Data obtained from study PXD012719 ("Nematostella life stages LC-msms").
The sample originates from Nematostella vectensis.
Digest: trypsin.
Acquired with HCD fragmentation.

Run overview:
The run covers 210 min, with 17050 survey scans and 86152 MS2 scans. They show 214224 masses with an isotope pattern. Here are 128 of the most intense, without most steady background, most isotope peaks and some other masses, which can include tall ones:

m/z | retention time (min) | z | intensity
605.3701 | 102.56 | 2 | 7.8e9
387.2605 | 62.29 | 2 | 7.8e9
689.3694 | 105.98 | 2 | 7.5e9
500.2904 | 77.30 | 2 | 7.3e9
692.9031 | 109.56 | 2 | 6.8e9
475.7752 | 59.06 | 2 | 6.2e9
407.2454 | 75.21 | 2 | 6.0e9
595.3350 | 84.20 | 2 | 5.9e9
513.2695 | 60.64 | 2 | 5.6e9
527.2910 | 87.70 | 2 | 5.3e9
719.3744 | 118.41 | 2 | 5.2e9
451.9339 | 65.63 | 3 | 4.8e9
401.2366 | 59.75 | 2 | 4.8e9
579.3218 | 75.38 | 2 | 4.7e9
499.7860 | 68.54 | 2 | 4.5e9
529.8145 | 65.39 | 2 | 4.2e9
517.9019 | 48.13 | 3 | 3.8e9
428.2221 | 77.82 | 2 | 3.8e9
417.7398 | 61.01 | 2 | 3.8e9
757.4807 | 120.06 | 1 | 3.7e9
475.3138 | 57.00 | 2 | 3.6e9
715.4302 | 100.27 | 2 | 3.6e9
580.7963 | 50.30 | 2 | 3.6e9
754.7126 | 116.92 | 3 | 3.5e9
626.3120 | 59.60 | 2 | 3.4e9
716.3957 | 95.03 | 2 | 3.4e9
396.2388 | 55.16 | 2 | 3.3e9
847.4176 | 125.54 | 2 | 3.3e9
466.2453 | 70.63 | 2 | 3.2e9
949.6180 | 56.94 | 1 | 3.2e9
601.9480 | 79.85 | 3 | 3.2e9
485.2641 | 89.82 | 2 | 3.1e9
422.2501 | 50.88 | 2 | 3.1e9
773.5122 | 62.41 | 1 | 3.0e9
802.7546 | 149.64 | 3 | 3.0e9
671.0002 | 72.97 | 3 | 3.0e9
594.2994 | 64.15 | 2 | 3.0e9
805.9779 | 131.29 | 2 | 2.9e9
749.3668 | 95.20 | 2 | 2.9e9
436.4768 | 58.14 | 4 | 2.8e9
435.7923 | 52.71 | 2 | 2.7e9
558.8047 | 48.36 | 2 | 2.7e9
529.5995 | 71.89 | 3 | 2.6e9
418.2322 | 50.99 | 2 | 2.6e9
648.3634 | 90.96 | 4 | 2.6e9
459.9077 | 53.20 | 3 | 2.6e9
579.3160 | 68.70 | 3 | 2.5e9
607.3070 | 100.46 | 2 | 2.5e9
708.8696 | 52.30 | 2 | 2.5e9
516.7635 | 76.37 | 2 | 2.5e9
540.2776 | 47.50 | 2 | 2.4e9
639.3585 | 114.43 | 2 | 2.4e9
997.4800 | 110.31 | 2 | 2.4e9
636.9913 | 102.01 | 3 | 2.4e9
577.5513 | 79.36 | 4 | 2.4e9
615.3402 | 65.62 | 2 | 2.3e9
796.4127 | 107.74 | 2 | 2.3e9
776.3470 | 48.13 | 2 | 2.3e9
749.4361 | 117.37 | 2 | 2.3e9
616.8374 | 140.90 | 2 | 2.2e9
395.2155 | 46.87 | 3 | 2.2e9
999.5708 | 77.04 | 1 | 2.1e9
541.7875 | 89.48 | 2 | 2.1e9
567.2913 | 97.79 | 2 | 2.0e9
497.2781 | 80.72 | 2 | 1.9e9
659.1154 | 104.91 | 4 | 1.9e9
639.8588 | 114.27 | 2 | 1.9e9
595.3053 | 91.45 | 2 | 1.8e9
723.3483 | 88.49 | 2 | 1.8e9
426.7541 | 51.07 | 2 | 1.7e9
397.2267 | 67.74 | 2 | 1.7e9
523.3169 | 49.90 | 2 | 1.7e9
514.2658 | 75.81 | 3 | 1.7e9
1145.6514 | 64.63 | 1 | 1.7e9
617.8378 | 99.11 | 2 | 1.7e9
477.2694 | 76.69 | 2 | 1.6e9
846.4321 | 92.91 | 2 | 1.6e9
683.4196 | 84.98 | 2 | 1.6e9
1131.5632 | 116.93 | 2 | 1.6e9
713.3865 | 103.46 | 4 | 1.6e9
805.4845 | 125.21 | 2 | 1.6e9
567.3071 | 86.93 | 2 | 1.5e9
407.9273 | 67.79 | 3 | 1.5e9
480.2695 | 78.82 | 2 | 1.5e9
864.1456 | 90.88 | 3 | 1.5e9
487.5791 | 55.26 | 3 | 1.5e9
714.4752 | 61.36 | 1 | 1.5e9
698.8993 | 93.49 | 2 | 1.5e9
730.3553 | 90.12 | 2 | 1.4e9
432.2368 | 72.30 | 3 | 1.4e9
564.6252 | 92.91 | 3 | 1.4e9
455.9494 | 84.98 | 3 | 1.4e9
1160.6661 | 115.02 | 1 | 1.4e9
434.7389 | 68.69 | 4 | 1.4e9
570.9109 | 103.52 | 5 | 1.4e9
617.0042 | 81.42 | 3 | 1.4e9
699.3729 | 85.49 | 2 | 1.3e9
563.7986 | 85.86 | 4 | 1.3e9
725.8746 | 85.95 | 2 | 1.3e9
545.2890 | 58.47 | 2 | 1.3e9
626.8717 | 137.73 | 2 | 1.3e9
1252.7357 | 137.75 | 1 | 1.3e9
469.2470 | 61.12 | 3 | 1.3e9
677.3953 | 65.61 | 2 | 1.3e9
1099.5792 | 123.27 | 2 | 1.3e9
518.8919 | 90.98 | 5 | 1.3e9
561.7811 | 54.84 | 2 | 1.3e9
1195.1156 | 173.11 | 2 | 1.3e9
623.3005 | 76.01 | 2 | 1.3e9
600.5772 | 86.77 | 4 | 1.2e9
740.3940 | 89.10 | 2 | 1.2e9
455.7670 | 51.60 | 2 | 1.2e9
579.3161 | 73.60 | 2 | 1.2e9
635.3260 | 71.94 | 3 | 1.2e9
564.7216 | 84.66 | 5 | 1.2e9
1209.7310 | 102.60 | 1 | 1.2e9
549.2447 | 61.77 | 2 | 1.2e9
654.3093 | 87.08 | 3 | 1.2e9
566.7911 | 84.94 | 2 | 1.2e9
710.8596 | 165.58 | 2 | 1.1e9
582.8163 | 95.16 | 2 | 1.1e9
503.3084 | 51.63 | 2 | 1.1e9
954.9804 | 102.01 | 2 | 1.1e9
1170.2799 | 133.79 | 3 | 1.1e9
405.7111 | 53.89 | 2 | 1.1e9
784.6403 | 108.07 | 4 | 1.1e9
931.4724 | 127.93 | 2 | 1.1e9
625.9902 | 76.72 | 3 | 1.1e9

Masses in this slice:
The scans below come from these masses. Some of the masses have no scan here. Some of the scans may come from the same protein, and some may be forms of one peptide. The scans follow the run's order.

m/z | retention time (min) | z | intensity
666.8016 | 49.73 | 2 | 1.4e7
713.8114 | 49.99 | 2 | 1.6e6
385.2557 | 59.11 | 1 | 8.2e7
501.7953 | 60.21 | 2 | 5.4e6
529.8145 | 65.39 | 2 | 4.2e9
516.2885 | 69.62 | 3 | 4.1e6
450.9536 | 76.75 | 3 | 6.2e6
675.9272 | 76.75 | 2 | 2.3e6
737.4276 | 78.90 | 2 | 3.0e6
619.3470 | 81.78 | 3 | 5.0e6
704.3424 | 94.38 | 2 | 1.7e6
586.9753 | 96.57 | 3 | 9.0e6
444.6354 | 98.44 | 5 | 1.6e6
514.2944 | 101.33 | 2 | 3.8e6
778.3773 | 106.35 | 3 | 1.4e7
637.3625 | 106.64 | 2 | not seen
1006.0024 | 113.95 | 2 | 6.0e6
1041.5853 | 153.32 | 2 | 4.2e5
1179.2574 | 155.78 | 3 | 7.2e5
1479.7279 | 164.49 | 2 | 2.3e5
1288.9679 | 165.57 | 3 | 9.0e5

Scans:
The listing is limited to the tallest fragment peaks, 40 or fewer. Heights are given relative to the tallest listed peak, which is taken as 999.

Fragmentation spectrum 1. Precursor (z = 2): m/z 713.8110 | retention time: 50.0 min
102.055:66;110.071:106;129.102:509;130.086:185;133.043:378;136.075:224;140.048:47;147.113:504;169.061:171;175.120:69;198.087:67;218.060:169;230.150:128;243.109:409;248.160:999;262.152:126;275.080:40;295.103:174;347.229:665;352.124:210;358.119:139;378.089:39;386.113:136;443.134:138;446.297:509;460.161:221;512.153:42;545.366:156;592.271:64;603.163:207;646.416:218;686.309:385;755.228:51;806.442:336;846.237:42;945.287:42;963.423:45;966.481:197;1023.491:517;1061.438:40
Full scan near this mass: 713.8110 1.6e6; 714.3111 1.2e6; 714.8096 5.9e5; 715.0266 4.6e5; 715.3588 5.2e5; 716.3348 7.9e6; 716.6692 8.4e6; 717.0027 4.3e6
Interpretation: EGGC(+57.02)GC(+57.02)C(+57.02)TVVVTK (0.99)
From: FAD-binding PCMH-type domain-containing protein (NEMVEDRAFT_v1g50036, A7RU77)
Peak labels:
102.055:66 a1+;110.071:106 ?;129.102:509 y1-H2O+;130.086:185 y1-NH3+;133.043:378 imm. C(cam);136.075:224 ?;140.048:47 ?;147.113:504 y1+;169.061:171 b2-H2O+;175.120:69 ?;198.087:67 ?;218.060:169 int GC(+57.02);230.150:128 y2-H2O+;243.109:409 ?;248.160:999 y2+;262.152:126 ?;275.080:40 int GGC(+57.02);295.103:174 ?;347.229:665 y3+;352.124:210 ?;358.119:139 ?;378.089:39 int C(+57.02)GC(+57.02);386.113:136 b4-H2O+;443.134:138 b5-H2O+;446.297:509 y4+;460.161:221 ?;512.153:42 ?;545.366:156 y5+;592.271:64 y10++;603.163:207 b6-H2O+;646.416:218 y6+;686.309:385 ?;755.228:51 ?;806.442:336 y7+;846.237:42 ?;945.287:42 ?;963.423:45 ?;966.481:197 y8+;1023.491:517 y9+;1061.438:40 ?

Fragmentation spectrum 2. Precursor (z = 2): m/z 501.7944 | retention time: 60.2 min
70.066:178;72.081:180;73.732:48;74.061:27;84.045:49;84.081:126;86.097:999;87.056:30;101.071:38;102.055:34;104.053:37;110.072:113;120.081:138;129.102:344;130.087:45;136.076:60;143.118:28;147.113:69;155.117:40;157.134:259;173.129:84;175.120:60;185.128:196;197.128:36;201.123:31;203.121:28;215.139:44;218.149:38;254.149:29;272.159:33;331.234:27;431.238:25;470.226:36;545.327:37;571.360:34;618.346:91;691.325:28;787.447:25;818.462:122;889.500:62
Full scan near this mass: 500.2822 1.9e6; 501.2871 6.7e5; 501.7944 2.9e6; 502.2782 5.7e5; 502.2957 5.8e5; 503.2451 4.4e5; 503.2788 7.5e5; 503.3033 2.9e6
Interpretation: IASIDATIAK (0.99)
From: FAD-binding PCMH-type domain-containing protein (NEMVEDRAFT_v1g50036, A7RU77)
Peak labels:
70.066:178 ?;72.081:180 ?;73.732:48 ?;74.061:27 imm. T;84.045:49 ?;84.081:126 imm. K-NH3;86.097:999 imm. L/I;87.056:30 ?;101.071:38 ?;102.055:34 ?;104.053:37 ?;110.072:113 ?;120.081:138 ?;129.102:344 y1-H2O+;130.087:45 y1-NH3+;136.076:60 ?;143.118:28 ?;147.113:69 y1+;155.117:40 ?;157.134:259 a2+;173.129:84 ?;175.120:60 ?;185.128:196 b2+;197.128:36 int TI-H2O;201.123:31 y2-NH3+;203.121:28 ?;215.139:44 int TI;218.149:38 y2+;254.149:29 b3-H2O+;272.159:33 b3+;331.234:27 y3+;431.238:25 ?;470.226:36 ?;545.327:37 ?;571.360:34 ?;618.346:91 y6+;691.325:28 ?;787.447:25 ?;818.462:122 y8+;889.500:62 y9+

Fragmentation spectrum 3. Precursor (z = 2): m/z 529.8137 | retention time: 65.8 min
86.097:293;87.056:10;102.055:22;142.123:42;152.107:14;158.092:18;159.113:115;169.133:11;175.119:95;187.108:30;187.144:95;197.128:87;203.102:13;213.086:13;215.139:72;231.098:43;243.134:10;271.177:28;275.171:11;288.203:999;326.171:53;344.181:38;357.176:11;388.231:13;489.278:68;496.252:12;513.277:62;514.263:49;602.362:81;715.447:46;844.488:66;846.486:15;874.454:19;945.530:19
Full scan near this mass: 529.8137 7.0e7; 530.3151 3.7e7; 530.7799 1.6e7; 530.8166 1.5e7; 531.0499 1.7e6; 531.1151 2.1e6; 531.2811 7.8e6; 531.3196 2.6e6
Interpretation: LTTTKEPIR (0.45); else anything else (0.55)
From: Uncharacterized protein (NEMVEDRAFT_v1g233511, A7SRJ8), if the peptide is right
Peak labels:
86.097:293 imm. L/I;87.056:10 ?;102.055:22 imm. E;142.123:42 ?;152.107:14 ?;158.092:18 y1-NH3+;159.113:115 ?;169.133:11 ?;175.119:95 y1+;187.108:30 ?;187.144:95 a2+;197.128:87 b2-H2O+;203.102:13 int TT;213.086:13 ?;215.139:72 b2+;231.098:43 ?;243.134:10 ?;271.177:28 y2-NH3+;275.171:11 ?;288.203:999 y2+;326.171:53 ?;344.181:38 ?;357.176:11 ?;388.231:13 ?;489.278:68 ?;496.252:12 ?;513.277:62 ?;514.263:49 ?;602.362:81 ?;715.447:46 ?;844.488:66 y7+;846.486:15 ?;874.454:19 ?;945.530:19 y8+

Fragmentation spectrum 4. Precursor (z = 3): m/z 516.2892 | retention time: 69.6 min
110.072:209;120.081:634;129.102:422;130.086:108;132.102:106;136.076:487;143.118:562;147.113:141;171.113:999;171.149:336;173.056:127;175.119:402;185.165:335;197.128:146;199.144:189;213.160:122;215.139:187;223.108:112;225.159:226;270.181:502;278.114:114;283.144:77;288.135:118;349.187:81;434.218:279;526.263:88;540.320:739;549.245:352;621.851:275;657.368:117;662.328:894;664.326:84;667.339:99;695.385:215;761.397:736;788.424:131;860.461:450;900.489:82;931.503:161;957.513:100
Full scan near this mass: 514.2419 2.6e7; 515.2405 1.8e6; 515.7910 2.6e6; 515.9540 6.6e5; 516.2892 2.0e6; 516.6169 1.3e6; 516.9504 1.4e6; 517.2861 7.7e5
Interpretation: LVYGGVGPYAIHATK as its M+1 isotope (0.70); else anything else (0.30)
From: FAD-binding PCMH-type domain-containing protein (NEMVEDRAFT_v1g50036, A7RU77), if the peptide is right
Peak labels:
110.072:209 imm. H;120.081:634 ?;129.102:422 y1-H2O+;130.086:108 y1-NH3+;132.102:106 ?;136.076:487 imm. Y;143.118:562 ?;147.113:141 y1+;171.113:999 ?;171.149:336 ?;173.056:127 ?;175.119:402 ?;185.165:335 a2+;197.128:146 ?;199.144:189 ?;213.160:122 b2+;215.139:187 ?;223.108:112 ?;225.159:226 ?;270.181:502 ?;278.114:114 ?;283.144:77 ?;288.135:118 ?;349.187:81 ?;434.218:279 ?;526.263:88 ?;540.320:739 ?;549.245:352 ?;621.851:275 ?;657.368:117 ?;662.328:894 ?;664.326:84 ?;667.339:99 y13++;695.385:215 ?;761.397:736 ?;788.424:131 ?;860.461:450 ?;900.489:82 y8+;931.503:161 ?;957.513:100 y9+

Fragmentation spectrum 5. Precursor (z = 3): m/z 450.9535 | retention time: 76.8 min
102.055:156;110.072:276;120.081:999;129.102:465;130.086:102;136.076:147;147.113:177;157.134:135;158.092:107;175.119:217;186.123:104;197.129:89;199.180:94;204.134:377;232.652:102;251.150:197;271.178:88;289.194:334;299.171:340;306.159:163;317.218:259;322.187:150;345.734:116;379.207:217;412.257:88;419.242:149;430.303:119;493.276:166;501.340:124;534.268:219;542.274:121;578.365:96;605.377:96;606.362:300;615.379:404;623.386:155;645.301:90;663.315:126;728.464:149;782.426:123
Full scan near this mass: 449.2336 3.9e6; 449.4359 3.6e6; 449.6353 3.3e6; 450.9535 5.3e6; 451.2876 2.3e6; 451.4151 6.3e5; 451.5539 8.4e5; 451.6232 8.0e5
Interpretation: QGKPVLINALIGK (0.99)
From: 2-hydroxyacyl-CoA lyase 2 (NEMVEDRAFT_v1g131401, A7STP8)
Peak labels:
102.055:156 ?;110.072:276 ?;120.081:999 ?;129.102:465 y1-H2O+;130.086:102 y1-NH3+;136.076:147 ?;147.113:177 y1+;157.134:135 ?;158.092:107 a2+;175.119:217 ?;186.123:104 y2-H2O+;197.129:89 ?;199.180:94 ?;204.134:377 y2+;232.652:102 ?;251.150:197 ?;271.178:88 ?;289.194:334 ?;299.171:340 int INA;306.159:163 ?;317.218:259 y3+;322.187:150 ?;345.734:116 ?;379.207:217 ?;412.257:88 int LINA;419.242:149 ?;430.303:119 y4+;493.276:166 b5-NH3+;501.340:124 y5+;534.268:219 ?;542.274:121 ?;578.365:96 ?;605.377:96 b6-H2O+;606.362:300 b6-NH3+;615.379:404 y6+;623.386:155 b6+;645.301:90 ?;663.315:126 ?;728.464:149 y7+;782.426:123 ?

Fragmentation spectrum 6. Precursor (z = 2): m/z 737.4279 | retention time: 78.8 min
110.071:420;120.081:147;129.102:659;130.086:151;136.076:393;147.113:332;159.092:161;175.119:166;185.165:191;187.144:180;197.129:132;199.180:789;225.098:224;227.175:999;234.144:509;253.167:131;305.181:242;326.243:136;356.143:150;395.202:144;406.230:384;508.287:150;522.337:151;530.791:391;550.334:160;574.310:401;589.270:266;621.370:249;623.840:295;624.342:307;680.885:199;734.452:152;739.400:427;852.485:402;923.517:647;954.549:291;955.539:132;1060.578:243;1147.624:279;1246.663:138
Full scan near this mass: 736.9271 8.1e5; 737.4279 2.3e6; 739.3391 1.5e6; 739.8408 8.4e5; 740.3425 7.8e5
Interpretation: ILVSHALGYITASK as its M+1 isotope (0.99)
From: AAA+ ATPase domain-containing protein (NEMVEDRAFT_v1g87696, A7RNA9)
Peak labels:
110.071:420 imm. H;120.081:147 ?;129.102:659 y1-H2O+;130.086:151 y1-NH3+;136.076:393 imm. Y;147.113:332 y1+;159.092:161 ?;175.119:166 ?;185.165:191 ?;187.144:180 ?;197.129:132 ?;199.180:789 a2+;225.098:224 int SH;227.175:999 b2+;234.144:509 y2+;253.167:131 ?;305.181:242 y3+;326.243:136 b3+;356.143:150 ?;395.202:144 int VSHA;406.230:384 y4+;508.287:150 ?;522.337:151 a5+;530.791:391 y10++;550.334:160 b5+;574.310:401 y11++;589.270:266 ?;621.370:249 b6+;623.840:295 y12++;624.342:307 y12++ M+1;680.885:199 ?;734.452:152 b7+;739.400:427 y7+;852.485:402 y8+;923.517:647 y9+;954.549:291 b9+;955.539:132 ?;1060.578:243 y10+;1147.624:279 y11+;1246.663:138 y12+

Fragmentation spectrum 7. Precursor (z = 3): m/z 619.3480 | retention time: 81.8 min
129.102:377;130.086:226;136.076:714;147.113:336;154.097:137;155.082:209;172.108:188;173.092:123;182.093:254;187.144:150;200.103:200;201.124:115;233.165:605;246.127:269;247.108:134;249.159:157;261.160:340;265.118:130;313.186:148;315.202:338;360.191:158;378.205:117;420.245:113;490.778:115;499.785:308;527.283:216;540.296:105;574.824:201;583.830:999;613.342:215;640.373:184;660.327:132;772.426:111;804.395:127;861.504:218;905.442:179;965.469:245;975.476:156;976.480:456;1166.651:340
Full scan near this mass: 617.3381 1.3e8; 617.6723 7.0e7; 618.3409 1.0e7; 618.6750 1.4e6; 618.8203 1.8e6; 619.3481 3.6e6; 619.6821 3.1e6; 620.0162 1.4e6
Interpretation: QAIYTIPAHTNLISSVK (0.99)
From: Pre-mRNA processing factor 4 (PRP4)-like domain-containing protein (NEMVEDRAFT_v1g241701, A7RZ49)
Peak labels:
129.102:377 y1-H2O+;130.086:226 y1-NH3+;136.076:714 imm. Y;147.113:336 y1+;154.097:137 ?;155.082:209 ?;172.108:188 a2+;173.092:123 ?;182.093:254 b2-H2O+;187.144:150 ?;200.103:200 b2+;201.124:115 int IS;233.165:605 ?;246.127:269 ?;247.108:134 int YT-H2O;249.159:157 ?;261.160:340 ?;265.118:130 int YT;313.186:148 b3+;315.202:338 y3-H2O+;360.191:158 int IYT-H2O;378.205:117 int IYT;420.245:113 y4+;490.778:115 y9-H2O++;499.785:308 y9++;527.283:216 ?;540.296:105 ?;574.824:201 y11-H2O++;583.830:999 y11++;613.342:215 parent-H2O+++;640.373:184 y12++;660.327:132 ?;772.426:111 y14++;804.395:127 ?;861.504:218 y8+;905.442:179 ?;965.469:245 ?;975.476:156 ?;976.480:456 ?;1166.651:340 y11+

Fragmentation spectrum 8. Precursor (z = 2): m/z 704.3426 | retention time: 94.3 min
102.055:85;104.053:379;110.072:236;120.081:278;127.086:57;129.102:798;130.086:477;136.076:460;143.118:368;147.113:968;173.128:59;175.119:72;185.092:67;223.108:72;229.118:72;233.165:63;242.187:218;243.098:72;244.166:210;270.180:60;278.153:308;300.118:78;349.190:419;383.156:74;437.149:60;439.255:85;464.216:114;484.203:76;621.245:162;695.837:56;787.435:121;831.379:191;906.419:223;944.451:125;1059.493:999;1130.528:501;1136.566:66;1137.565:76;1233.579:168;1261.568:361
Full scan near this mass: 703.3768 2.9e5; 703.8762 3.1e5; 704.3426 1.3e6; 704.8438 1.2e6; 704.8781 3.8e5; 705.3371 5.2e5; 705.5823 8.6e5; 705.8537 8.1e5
Interpretation: C(+39.99)TGYRPILDAMK (0.70); else anything else (0.30)
From: FAD-binding PCMH-type domain-containing protein (NEMVEDRAFT_v1g50036, A7RU77), if the peptide is right
Peak labels:
102.055:85 ?;104.053:379 imm. M;110.072:236 ?;120.081:278 ?;127.086:57 ?;129.102:798 y1-H2O+;130.086:477 y1-NH3+;136.076:460 imm. Y;143.118:368 ?;147.113:968 y1+;173.128:59 ?;175.119:72 ?;185.092:67 ?;223.108:72 ?;229.118:72 int LD;233.165:63 ?;242.187:218 ?;243.098:72 ?;244.166:210 ?;270.180:60 ?;278.153:308 y2+;300.118:78 ?;349.190:419 y3+;383.156:74 ?;437.149:60 ?;439.255:85 int PILD;464.216:114 y4+;484.203:76 ?;621.245:162 b5+;695.837:56 ?;787.435:121 y7+;831.379:191 b7+;906.419:223 ?;944.451:125 ?;1059.493:999 b9+;1130.528:501 b10+;1136.566:66 ?;1137.565:76 ?;1233.579:168 a11+;1261.568:361 b11+

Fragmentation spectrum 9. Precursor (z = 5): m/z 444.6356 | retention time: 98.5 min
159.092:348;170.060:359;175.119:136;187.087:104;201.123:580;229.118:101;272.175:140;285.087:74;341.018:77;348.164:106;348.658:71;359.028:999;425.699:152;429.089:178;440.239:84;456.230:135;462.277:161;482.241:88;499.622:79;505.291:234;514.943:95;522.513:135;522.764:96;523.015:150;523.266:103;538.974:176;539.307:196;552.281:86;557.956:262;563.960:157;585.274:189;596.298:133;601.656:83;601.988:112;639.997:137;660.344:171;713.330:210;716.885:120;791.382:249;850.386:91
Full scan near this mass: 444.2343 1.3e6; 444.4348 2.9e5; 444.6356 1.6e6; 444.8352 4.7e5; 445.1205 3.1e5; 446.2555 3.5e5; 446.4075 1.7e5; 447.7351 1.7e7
Interpretation: LWDLEQLKEVLHQEGHSR as its M+2 isotope (0.98)
From: Pre-mRNA processing factor 4 (PRP4)-like domain-containing protein (NEMVEDRAFT_v1g241701, A7RZ49)
Peak labels:
159.092:348 imm. W;170.060:359 ?;175.119:136 y1+;187.087:104 ?;201.123:580 ?;229.118:101 ?;272.175:140 a2+;285.087:74 ?;341.018:77 ?;348.164:106 y6-H2O++;348.658:71 y6-NH3++;359.028:999 ?;425.699:152 y7++;429.089:178 ?;440.239:84 ?;456.230:135 y4+;462.277:161 ?;482.241:88 y8++;499.622:79 ?;505.291:234 ?;514.943:95 ?;522.513:135 ?;522.764:96 ?;523.015:150 ?;523.266:103 y9-NH3++;538.974:176 ?;539.307:196 ?;552.281:86 ?;557.956:262 ?;563.960:157 y14+++;585.274:189 y5+;596.298:133 y10++;601.656:83 y15+++;601.988:112 y15+++ M+1;639.997:137 y16+++;660.344:171 y11++;713.330:210 y6+;716.885:120 y12++;791.382:249 ?;850.386:91 y7+

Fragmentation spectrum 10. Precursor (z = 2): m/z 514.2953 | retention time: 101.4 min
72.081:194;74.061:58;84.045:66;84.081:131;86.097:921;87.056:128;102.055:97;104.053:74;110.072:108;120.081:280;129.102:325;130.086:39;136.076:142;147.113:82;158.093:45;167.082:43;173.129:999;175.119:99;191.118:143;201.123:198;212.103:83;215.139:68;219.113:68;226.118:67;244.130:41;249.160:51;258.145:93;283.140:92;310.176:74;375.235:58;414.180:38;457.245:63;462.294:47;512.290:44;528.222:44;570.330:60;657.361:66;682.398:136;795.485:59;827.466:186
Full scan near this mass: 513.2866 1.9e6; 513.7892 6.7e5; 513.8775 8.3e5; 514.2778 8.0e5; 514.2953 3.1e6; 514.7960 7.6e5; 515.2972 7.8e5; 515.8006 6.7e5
Interpretation: SLGLSLFYK (0.99)
From: FAD-binding PCMH-type domain-containing protein (NEMVEDRAFT_v1g50036, A7RU77)
Peak labels:
72.081:194 ?;74.061:58 ?;84.045:66 ?;84.081:131 imm. K-NH3;86.097:921 imm. L/I;87.056:128 ?;102.055:97 ?;104.053:74 ?;110.072:108 ?;120.081:280 imm. F;129.102:325 y1-H2O+;130.086:39 y1-NH3+;136.076:142 imm. Y;147.113:82 y1+;158.093:45 ?;167.082:43 ?;173.129:999 a2+;175.119:99 ?;191.118:143 ?;201.123:198 b2+;212.103:83 ?;215.139:68 ?;219.113:68 ?;226.118:67 ?;244.130:41 ?;249.160:51 ?;258.145:93 b3+;283.140:92 ?;310.176:74 y2+;375.235:58 ?;414.180:38 ?;457.245:63 y3+;462.294:47 ?;512.290:44 ?;528.222:44 ?;570.330:60 y4+;657.361:66 y5+;682.398:136 ?;795.485:59 ?;827.466:186 y7+

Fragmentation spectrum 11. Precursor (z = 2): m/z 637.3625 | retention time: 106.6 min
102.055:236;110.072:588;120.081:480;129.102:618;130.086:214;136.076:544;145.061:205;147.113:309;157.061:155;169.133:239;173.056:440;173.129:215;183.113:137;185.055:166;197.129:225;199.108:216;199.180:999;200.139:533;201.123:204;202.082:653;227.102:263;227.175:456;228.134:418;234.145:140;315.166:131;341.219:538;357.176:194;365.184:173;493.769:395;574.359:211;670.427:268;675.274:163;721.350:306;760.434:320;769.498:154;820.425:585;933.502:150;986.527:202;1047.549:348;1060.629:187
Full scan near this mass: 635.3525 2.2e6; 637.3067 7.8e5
Interpretation: LLNIVEQVMSK (0.99)
From: 2-hydroxyacyl-CoA lyase 2 (NEMVEDRAFT_v1g131401, A7STP8)
Peak labels:
102.055:236 imm. E;110.072:588 ?;120.081:480 ?;129.102:618 y1-H2O+;130.086:214 y1-NH3+;136.076:544 ?;145.061:205 ?;147.113:309 y1+;157.061:155 ?;169.133:239 ?;173.056:440 ?;173.129:215 ?;183.113:137 ?;185.055:166 ?;197.129:225 ?;199.108:216 ?;199.180:999 a2+;200.139:533 ?;201.123:204 ?;202.082:653 ?;227.102:263 ?;227.175:456 b2+;228.134:418 ?;234.145:140 y2+;315.166:131 ?;341.219:538 b3+;357.176:194 int VEQ;365.184:173 y3+;493.769:395 ?;574.359:211 ?;670.427:268 ?;675.274:163 ?;721.350:306 y6+;760.434:320 ?;769.498:154 ?;820.425:585 y7+;933.502:150 y8+;986.527:202 ?;1047.549:348 y9+;1060.629:187 ?
Likely interfering peptide: SNLSIGFVNIKPVLPGHVLVSPVR, charge 4, m/z 636.37; its peaks: b2+ 202.082, b3+ 315.166, y6+ 670.427, y7+ 769.498, y10+ 1060.629

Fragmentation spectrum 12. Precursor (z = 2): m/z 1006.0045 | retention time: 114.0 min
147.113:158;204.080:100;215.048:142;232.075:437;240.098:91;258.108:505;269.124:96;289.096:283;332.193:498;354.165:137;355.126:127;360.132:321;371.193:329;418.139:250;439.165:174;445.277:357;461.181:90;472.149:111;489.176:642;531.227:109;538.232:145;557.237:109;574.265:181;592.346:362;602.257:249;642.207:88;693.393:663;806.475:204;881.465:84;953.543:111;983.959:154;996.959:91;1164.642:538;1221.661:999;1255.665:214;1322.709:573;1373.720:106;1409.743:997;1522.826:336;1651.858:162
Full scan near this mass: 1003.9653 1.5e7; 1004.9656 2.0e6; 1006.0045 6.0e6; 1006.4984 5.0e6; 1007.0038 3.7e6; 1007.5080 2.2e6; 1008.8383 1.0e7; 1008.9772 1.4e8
Interpretation: AC(+57.02)QELSTGPNFITFLGQK (0.99)
From: AAA+ ATPase domain-containing protein (NEMVEDRAFT_v1g87696, A7RNA9)
Peak labels:
147.113:158 y1+;204.080:100 a2+;215.048:142 ?;232.075:437 b2+;240.098:91 int QE-H2O;258.108:505 int QE;269.124:96 int GPN;289.096:283 int C(+57.02)Q;332.193:498 y3+;354.165:137 ?;355.126:127 ?;360.132:321 b3+;371.193:329 int QEL;418.139:250 int C(+57.02)QE;439.165:174 ?;445.277:357 y4+;461.181:90 a4+;472.149:111 b4-NH3+;489.176:642 b4+;531.227:109 int C(+57.02)QEL;538.232:145 ?;557.237:109 ?;574.265:181 a5+;592.346:362 y5+;602.257:249 b5+;642.207:88 ?;693.393:663 y6+;806.475:204 y7+;881.465:84 y16-H2O++;953.543:111 y8+;983.959:154 ?;996.959:91 ?;1164.642:538 y10+;1221.661:999 y11+;1255.665:214 ?;1322.709:573 y12+;1373.720:106 ?;1409.743:997 y13+;1522.826:336 y14+;1651.858:162 y15+

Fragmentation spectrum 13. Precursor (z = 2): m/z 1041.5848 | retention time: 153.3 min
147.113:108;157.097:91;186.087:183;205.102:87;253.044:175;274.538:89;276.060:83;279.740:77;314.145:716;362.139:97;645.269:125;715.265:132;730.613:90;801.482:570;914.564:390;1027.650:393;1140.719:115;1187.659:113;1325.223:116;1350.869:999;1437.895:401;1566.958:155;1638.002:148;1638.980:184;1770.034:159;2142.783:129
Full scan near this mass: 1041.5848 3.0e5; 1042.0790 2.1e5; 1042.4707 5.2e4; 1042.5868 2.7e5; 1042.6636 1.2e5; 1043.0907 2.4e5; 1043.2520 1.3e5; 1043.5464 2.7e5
Interpretation: NAQMAESPLLLIGGAAATLLK (0.99)
From: 2-hydroxyacyl-CoA lyase 2 (NEMVEDRAFT_v1g131401, A7STP8)
Peak labels:
147.113:108 y1+;157.097:91 ?;186.087:183 b2+;205.102:87 ?;253.044:175 ?;274.538:89 ?;276.060:83 ?;279.740:77 ?;314.145:716 b3+;362.139:97 ?;645.269:125 b6+;715.265:132 b7-NH3+;730.613:90 ?;801.482:570 y9+;914.564:390 y10+;1027.650:393 y11+;1140.719:115 ?;1187.659:113 ?;1325.223:116 ?;1350.869:999 y14+;1437.895:401 y15+;1566.958:155 y16+;1638.002:148 ?;1638.980:184 ?;1770.034:159 ?;2142.783:129 ?

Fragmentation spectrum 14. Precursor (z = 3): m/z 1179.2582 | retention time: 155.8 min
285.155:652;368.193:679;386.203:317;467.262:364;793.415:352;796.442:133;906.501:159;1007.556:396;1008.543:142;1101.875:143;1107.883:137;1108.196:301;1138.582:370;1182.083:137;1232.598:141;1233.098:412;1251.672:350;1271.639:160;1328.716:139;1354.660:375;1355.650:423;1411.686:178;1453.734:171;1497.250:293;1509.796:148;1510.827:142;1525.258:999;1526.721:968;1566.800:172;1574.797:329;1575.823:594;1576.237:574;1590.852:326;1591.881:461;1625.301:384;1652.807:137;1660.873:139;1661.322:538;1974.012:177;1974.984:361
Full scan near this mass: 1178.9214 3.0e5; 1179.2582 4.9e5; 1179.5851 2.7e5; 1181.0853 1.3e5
Interpretation: NVATVGGNLMLTHDHPYFLSDLMTIFETIGAR as its M+2 isotope (0.90)
From: FAD-binding PCMH-type domain-containing protein (NEMVEDRAFT_v1g50036, A7RU77)
Peak labels:
285.155:652 b3+;368.193:679 b4-H2O+;386.203:317 b4+;467.262:364 b5-H2O+;793.415:352 y7+;796.442:133 ?;906.501:159 y8+;1007.556:396 y9+;1008.543:142 ?;1101.875:143 ?;1107.883:137 ?;1108.196:301 ?;1138.582:370 y10+;1182.083:137 y20++;1232.598:141 y21++;1233.098:412 y21++ M+1;1251.672:350 y11+;1271.639:160 ?;1328.716:139 ?;1354.660:375 y23++;1355.650:423 ?;1411.686:178 ?;1453.734:171 y13+;1497.250:293 ?;1509.796:148 ?;1510.827:142 ?;1525.258:999 y27++;1526.721:968 ?;1566.800:172 y14+;1574.797:329 y28++;1575.823:594 ?;1576.237:574 ?;1590.852:326 ?;1591.881:461 ?;1625.301:384 y29++;1652.807:137 ?;1660.873:139 ?;1661.322:538 ?;1974.012:177 y17+;1974.984:361 ?

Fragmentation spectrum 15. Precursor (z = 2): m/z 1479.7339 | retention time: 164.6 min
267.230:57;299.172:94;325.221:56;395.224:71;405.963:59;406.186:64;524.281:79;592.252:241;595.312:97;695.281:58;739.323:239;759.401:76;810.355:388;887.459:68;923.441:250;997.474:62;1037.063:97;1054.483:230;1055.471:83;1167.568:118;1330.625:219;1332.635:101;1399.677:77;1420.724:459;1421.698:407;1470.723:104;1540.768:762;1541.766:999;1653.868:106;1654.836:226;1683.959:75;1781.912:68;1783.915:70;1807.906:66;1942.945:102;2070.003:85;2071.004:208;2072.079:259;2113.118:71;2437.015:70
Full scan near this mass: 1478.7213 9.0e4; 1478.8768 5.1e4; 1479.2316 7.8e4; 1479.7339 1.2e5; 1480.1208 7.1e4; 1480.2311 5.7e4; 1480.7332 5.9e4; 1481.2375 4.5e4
Interpretation: QAVLEAFQQC(+57.02)QLPLYLMLAFGEAC(+57.02)R as its M+2 isotope (0.98)
From: AAA+ ATPase domain-containing protein (NEMVEDRAFT_v1g87696, A7RNA9)
Peak labels:
267.230:57 ?;299.172:94 b3+;325.221:56 ?;395.224:71 ?;405.963:59 ?;406.186:64 y3+;524.281:79 ?;592.252:241 y5+;595.312:97 b6-NH3+;695.281:58 ?;739.323:239 y6+;759.401:76 b7+;810.355:388 y7+;887.459:68 b8+;923.441:250 y8+;997.474:62 ?;1037.063:97 ?;1054.483:230 y9+;1055.471:83 ?;1167.568:118 y10+;1330.625:219 y11+;1332.635:101 ?;1399.677:77 b12-NH3+;1420.724:459 ?;1421.698:407 ?;1470.723:104 ?;1540.768:762 y13+;1541.766:999 y13+ M+1;1653.868:106 y14+;1654.836:226 ?;1683.959:75 ?;1781.912:68 y15+;1783.915:70 ?;1807.906:66 ?;1942.945:102 ?;2070.003:85 y17+;2071.004:208 y17+ M+1;2072.079:259 ?;2113.118:71 ?;2437.015:70 ?

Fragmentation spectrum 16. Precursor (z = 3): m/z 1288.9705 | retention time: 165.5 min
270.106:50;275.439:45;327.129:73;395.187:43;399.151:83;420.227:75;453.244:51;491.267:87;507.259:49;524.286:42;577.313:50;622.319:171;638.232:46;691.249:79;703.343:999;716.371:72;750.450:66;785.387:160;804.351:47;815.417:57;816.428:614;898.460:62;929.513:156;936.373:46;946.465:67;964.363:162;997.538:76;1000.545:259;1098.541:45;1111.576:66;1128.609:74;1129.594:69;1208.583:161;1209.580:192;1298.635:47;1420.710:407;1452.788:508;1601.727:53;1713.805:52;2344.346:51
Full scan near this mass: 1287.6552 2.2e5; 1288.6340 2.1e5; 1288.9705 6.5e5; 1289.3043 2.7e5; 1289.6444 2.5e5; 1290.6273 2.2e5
Interpretation: SLPDNIYLVMSTLPGDEYEC(+57.02)LPNLQAILPDAC(+57.02)LK as its M+2 isotope (0.90)
From: AAA+ ATPase domain-containing protein (NEMVEDRAFT_v1g87696, A7RNA9)
Peak labels:
270.106:50 int PGD;275.439:45 ?;327.129:73 int PDN;395.187:43 ?;399.151:83 int PGDE;420.227:75 y3+;453.244:51 int PNLQ;491.267:87 y4+;507.259:49 ?;524.286:42 int PNLQA;577.313:50 ?;622.319:171 b6-H2O+;638.232:46 ?;691.249:79 ?;703.343:999 y6+;716.371:72 ?;750.450:66 ?;785.387:160 b7-H2O+;804.351:47 ?;815.417:57 ?;816.428:614 y7+;898.460:62 b8-H2O+;929.513:156 y8+;936.373:46 ?;946.465:67 ?;964.363:162 ?;997.538:76 b9-H2O+;1000.545:259 y9+;1098.541:45 ?;1111.576:66 y10-NH3+;1128.609:74 y10+;1129.594:69 ?;1208.583:161 y21++;1209.580:192 ?;1298.635:47 ?;1420.710:407 ?;1452.788:508 y13+;1601.727:53 ?;1713.805:52 ?;2344.346:51 ?

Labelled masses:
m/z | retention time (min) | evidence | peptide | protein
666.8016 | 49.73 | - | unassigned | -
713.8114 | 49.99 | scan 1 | EGGC(+57.02)GC(+57.02)C(+57.02)TVVVTK | FAD-binding PCMH-type domain-containing protein (A7RU77)
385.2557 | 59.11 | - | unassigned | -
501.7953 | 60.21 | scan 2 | IASIDATIAK | FAD-binding PCMH-type domain-containing protein (A7RU77)
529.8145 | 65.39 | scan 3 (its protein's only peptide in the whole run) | LTTTKEPIR (only a guess) | Uncharacterized protein (A7SRJ8), if the peptide is right (rests on one peptide)
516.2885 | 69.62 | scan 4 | LVYGGVGPYAIHATK as its M+1 isotope (uncertain) | FAD-binding PCMH-type domain-containing protein (A7RU77), if the peptide is right
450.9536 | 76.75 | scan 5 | QGKPVLINALIGK | 2-hydroxyacyl-CoA lyase 2 (A7STP8)
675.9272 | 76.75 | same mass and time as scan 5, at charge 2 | QGKPVLINALIGK | 2-hydroxyacyl-CoA lyase 2 (A7STP8)
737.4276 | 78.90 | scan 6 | ILVSHALGYITASK as its M+1 isotope | AAA+ ATPase domain-containing protein (A7RNA9)
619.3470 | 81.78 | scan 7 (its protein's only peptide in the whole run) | QAIYTIPAHTNLISSVK | Pre-mRNA processing factor 4 (PRP4)-like domain-containing protein (A7RZ49) (rests on one peptide)
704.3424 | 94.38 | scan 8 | C(+39.99)TGYRPILDAMK (uncertain) | FAD-binding PCMH-type domain-containing protein (A7RU77), if the peptide is right
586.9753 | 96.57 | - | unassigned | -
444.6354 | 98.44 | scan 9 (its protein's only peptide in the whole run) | LWDLEQLKEVLHQEGHSR as its M+2 isotope | Pre-mRNA processing factor 4 (PRP4)-like domain-containing protein (A7RZ49) (rests on one peptide)
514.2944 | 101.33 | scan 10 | SLGLSLFYK | FAD-binding PCMH-type domain-containing protein (A7RU77)
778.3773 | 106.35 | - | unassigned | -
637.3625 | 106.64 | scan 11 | LLNIVEQVMSK | 2-hydroxyacyl-CoA lyase 2 (A7STP8)
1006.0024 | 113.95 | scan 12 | AC(+57.02)QELSTGPNFITFLGQK | AAA+ ATPase domain-containing protein (A7RNA9)
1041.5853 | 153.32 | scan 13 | NAQMAESPLLLIGGAAATLLK | 2-hydroxyacyl-CoA lyase 2 (A7STP8)
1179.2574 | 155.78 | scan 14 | NVATVGGNLMLTHDHPYFLSDLMTIFETIGAR as its M+2 isotope | FAD-binding PCMH-type domain-containing protein (A7RU77)
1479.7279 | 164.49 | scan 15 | QAVLEAFQQC(+57.02)QLPLYLMLAFGEAC(+57.02)R as its M+2 isotope | AAA+ ATPase domain-containing protein (A7RNA9)
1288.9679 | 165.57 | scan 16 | SLPDNIYLVMSTLPGDEYEC(+57.02)LPNLQAILPDAC(+57.02)LK as its M+2 isotope | AAA+ ATPase domain-containing protein (A7RNA9)

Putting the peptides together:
- Scans 1, 2, 10 and 14: 4 peptides of FAD-binding PCMH-type domain-containing protein (NEMVEDRAFT_v1g50036, A7RU77). These scans cover residues 8-20, 270-301, 446-454 and 539-548 of its 1192 residues. Scans 4 and 8 may belong here too.
- Scans 5, 11 and 13: 3 peptides of 2-hydroxyacyl-CoA lyase 2 (NEMVEDRAFT_v1g131401, A7STP8). These scans cover residues 90-110, 405-415 and 565-577 of its 587 residues.
- Scans 6, 12, 15 and 16: 4 peptides of AAA+ ATPase domain-containing protein (NEMVEDRAFT_v1g87696, A7RNA9). These scans cover residues 69-86, 425-458, 489-513 and 547-560 of its 625 residues.
- Scans 7 and 9: 2 peptides of Pre-mRNA processing factor 4 (PRP4)-like domain-containing protein (NEMVEDRAFT_v1g241701, A7RZ49). These scans cover residues 343-360 and 434-450 of its 513 residues.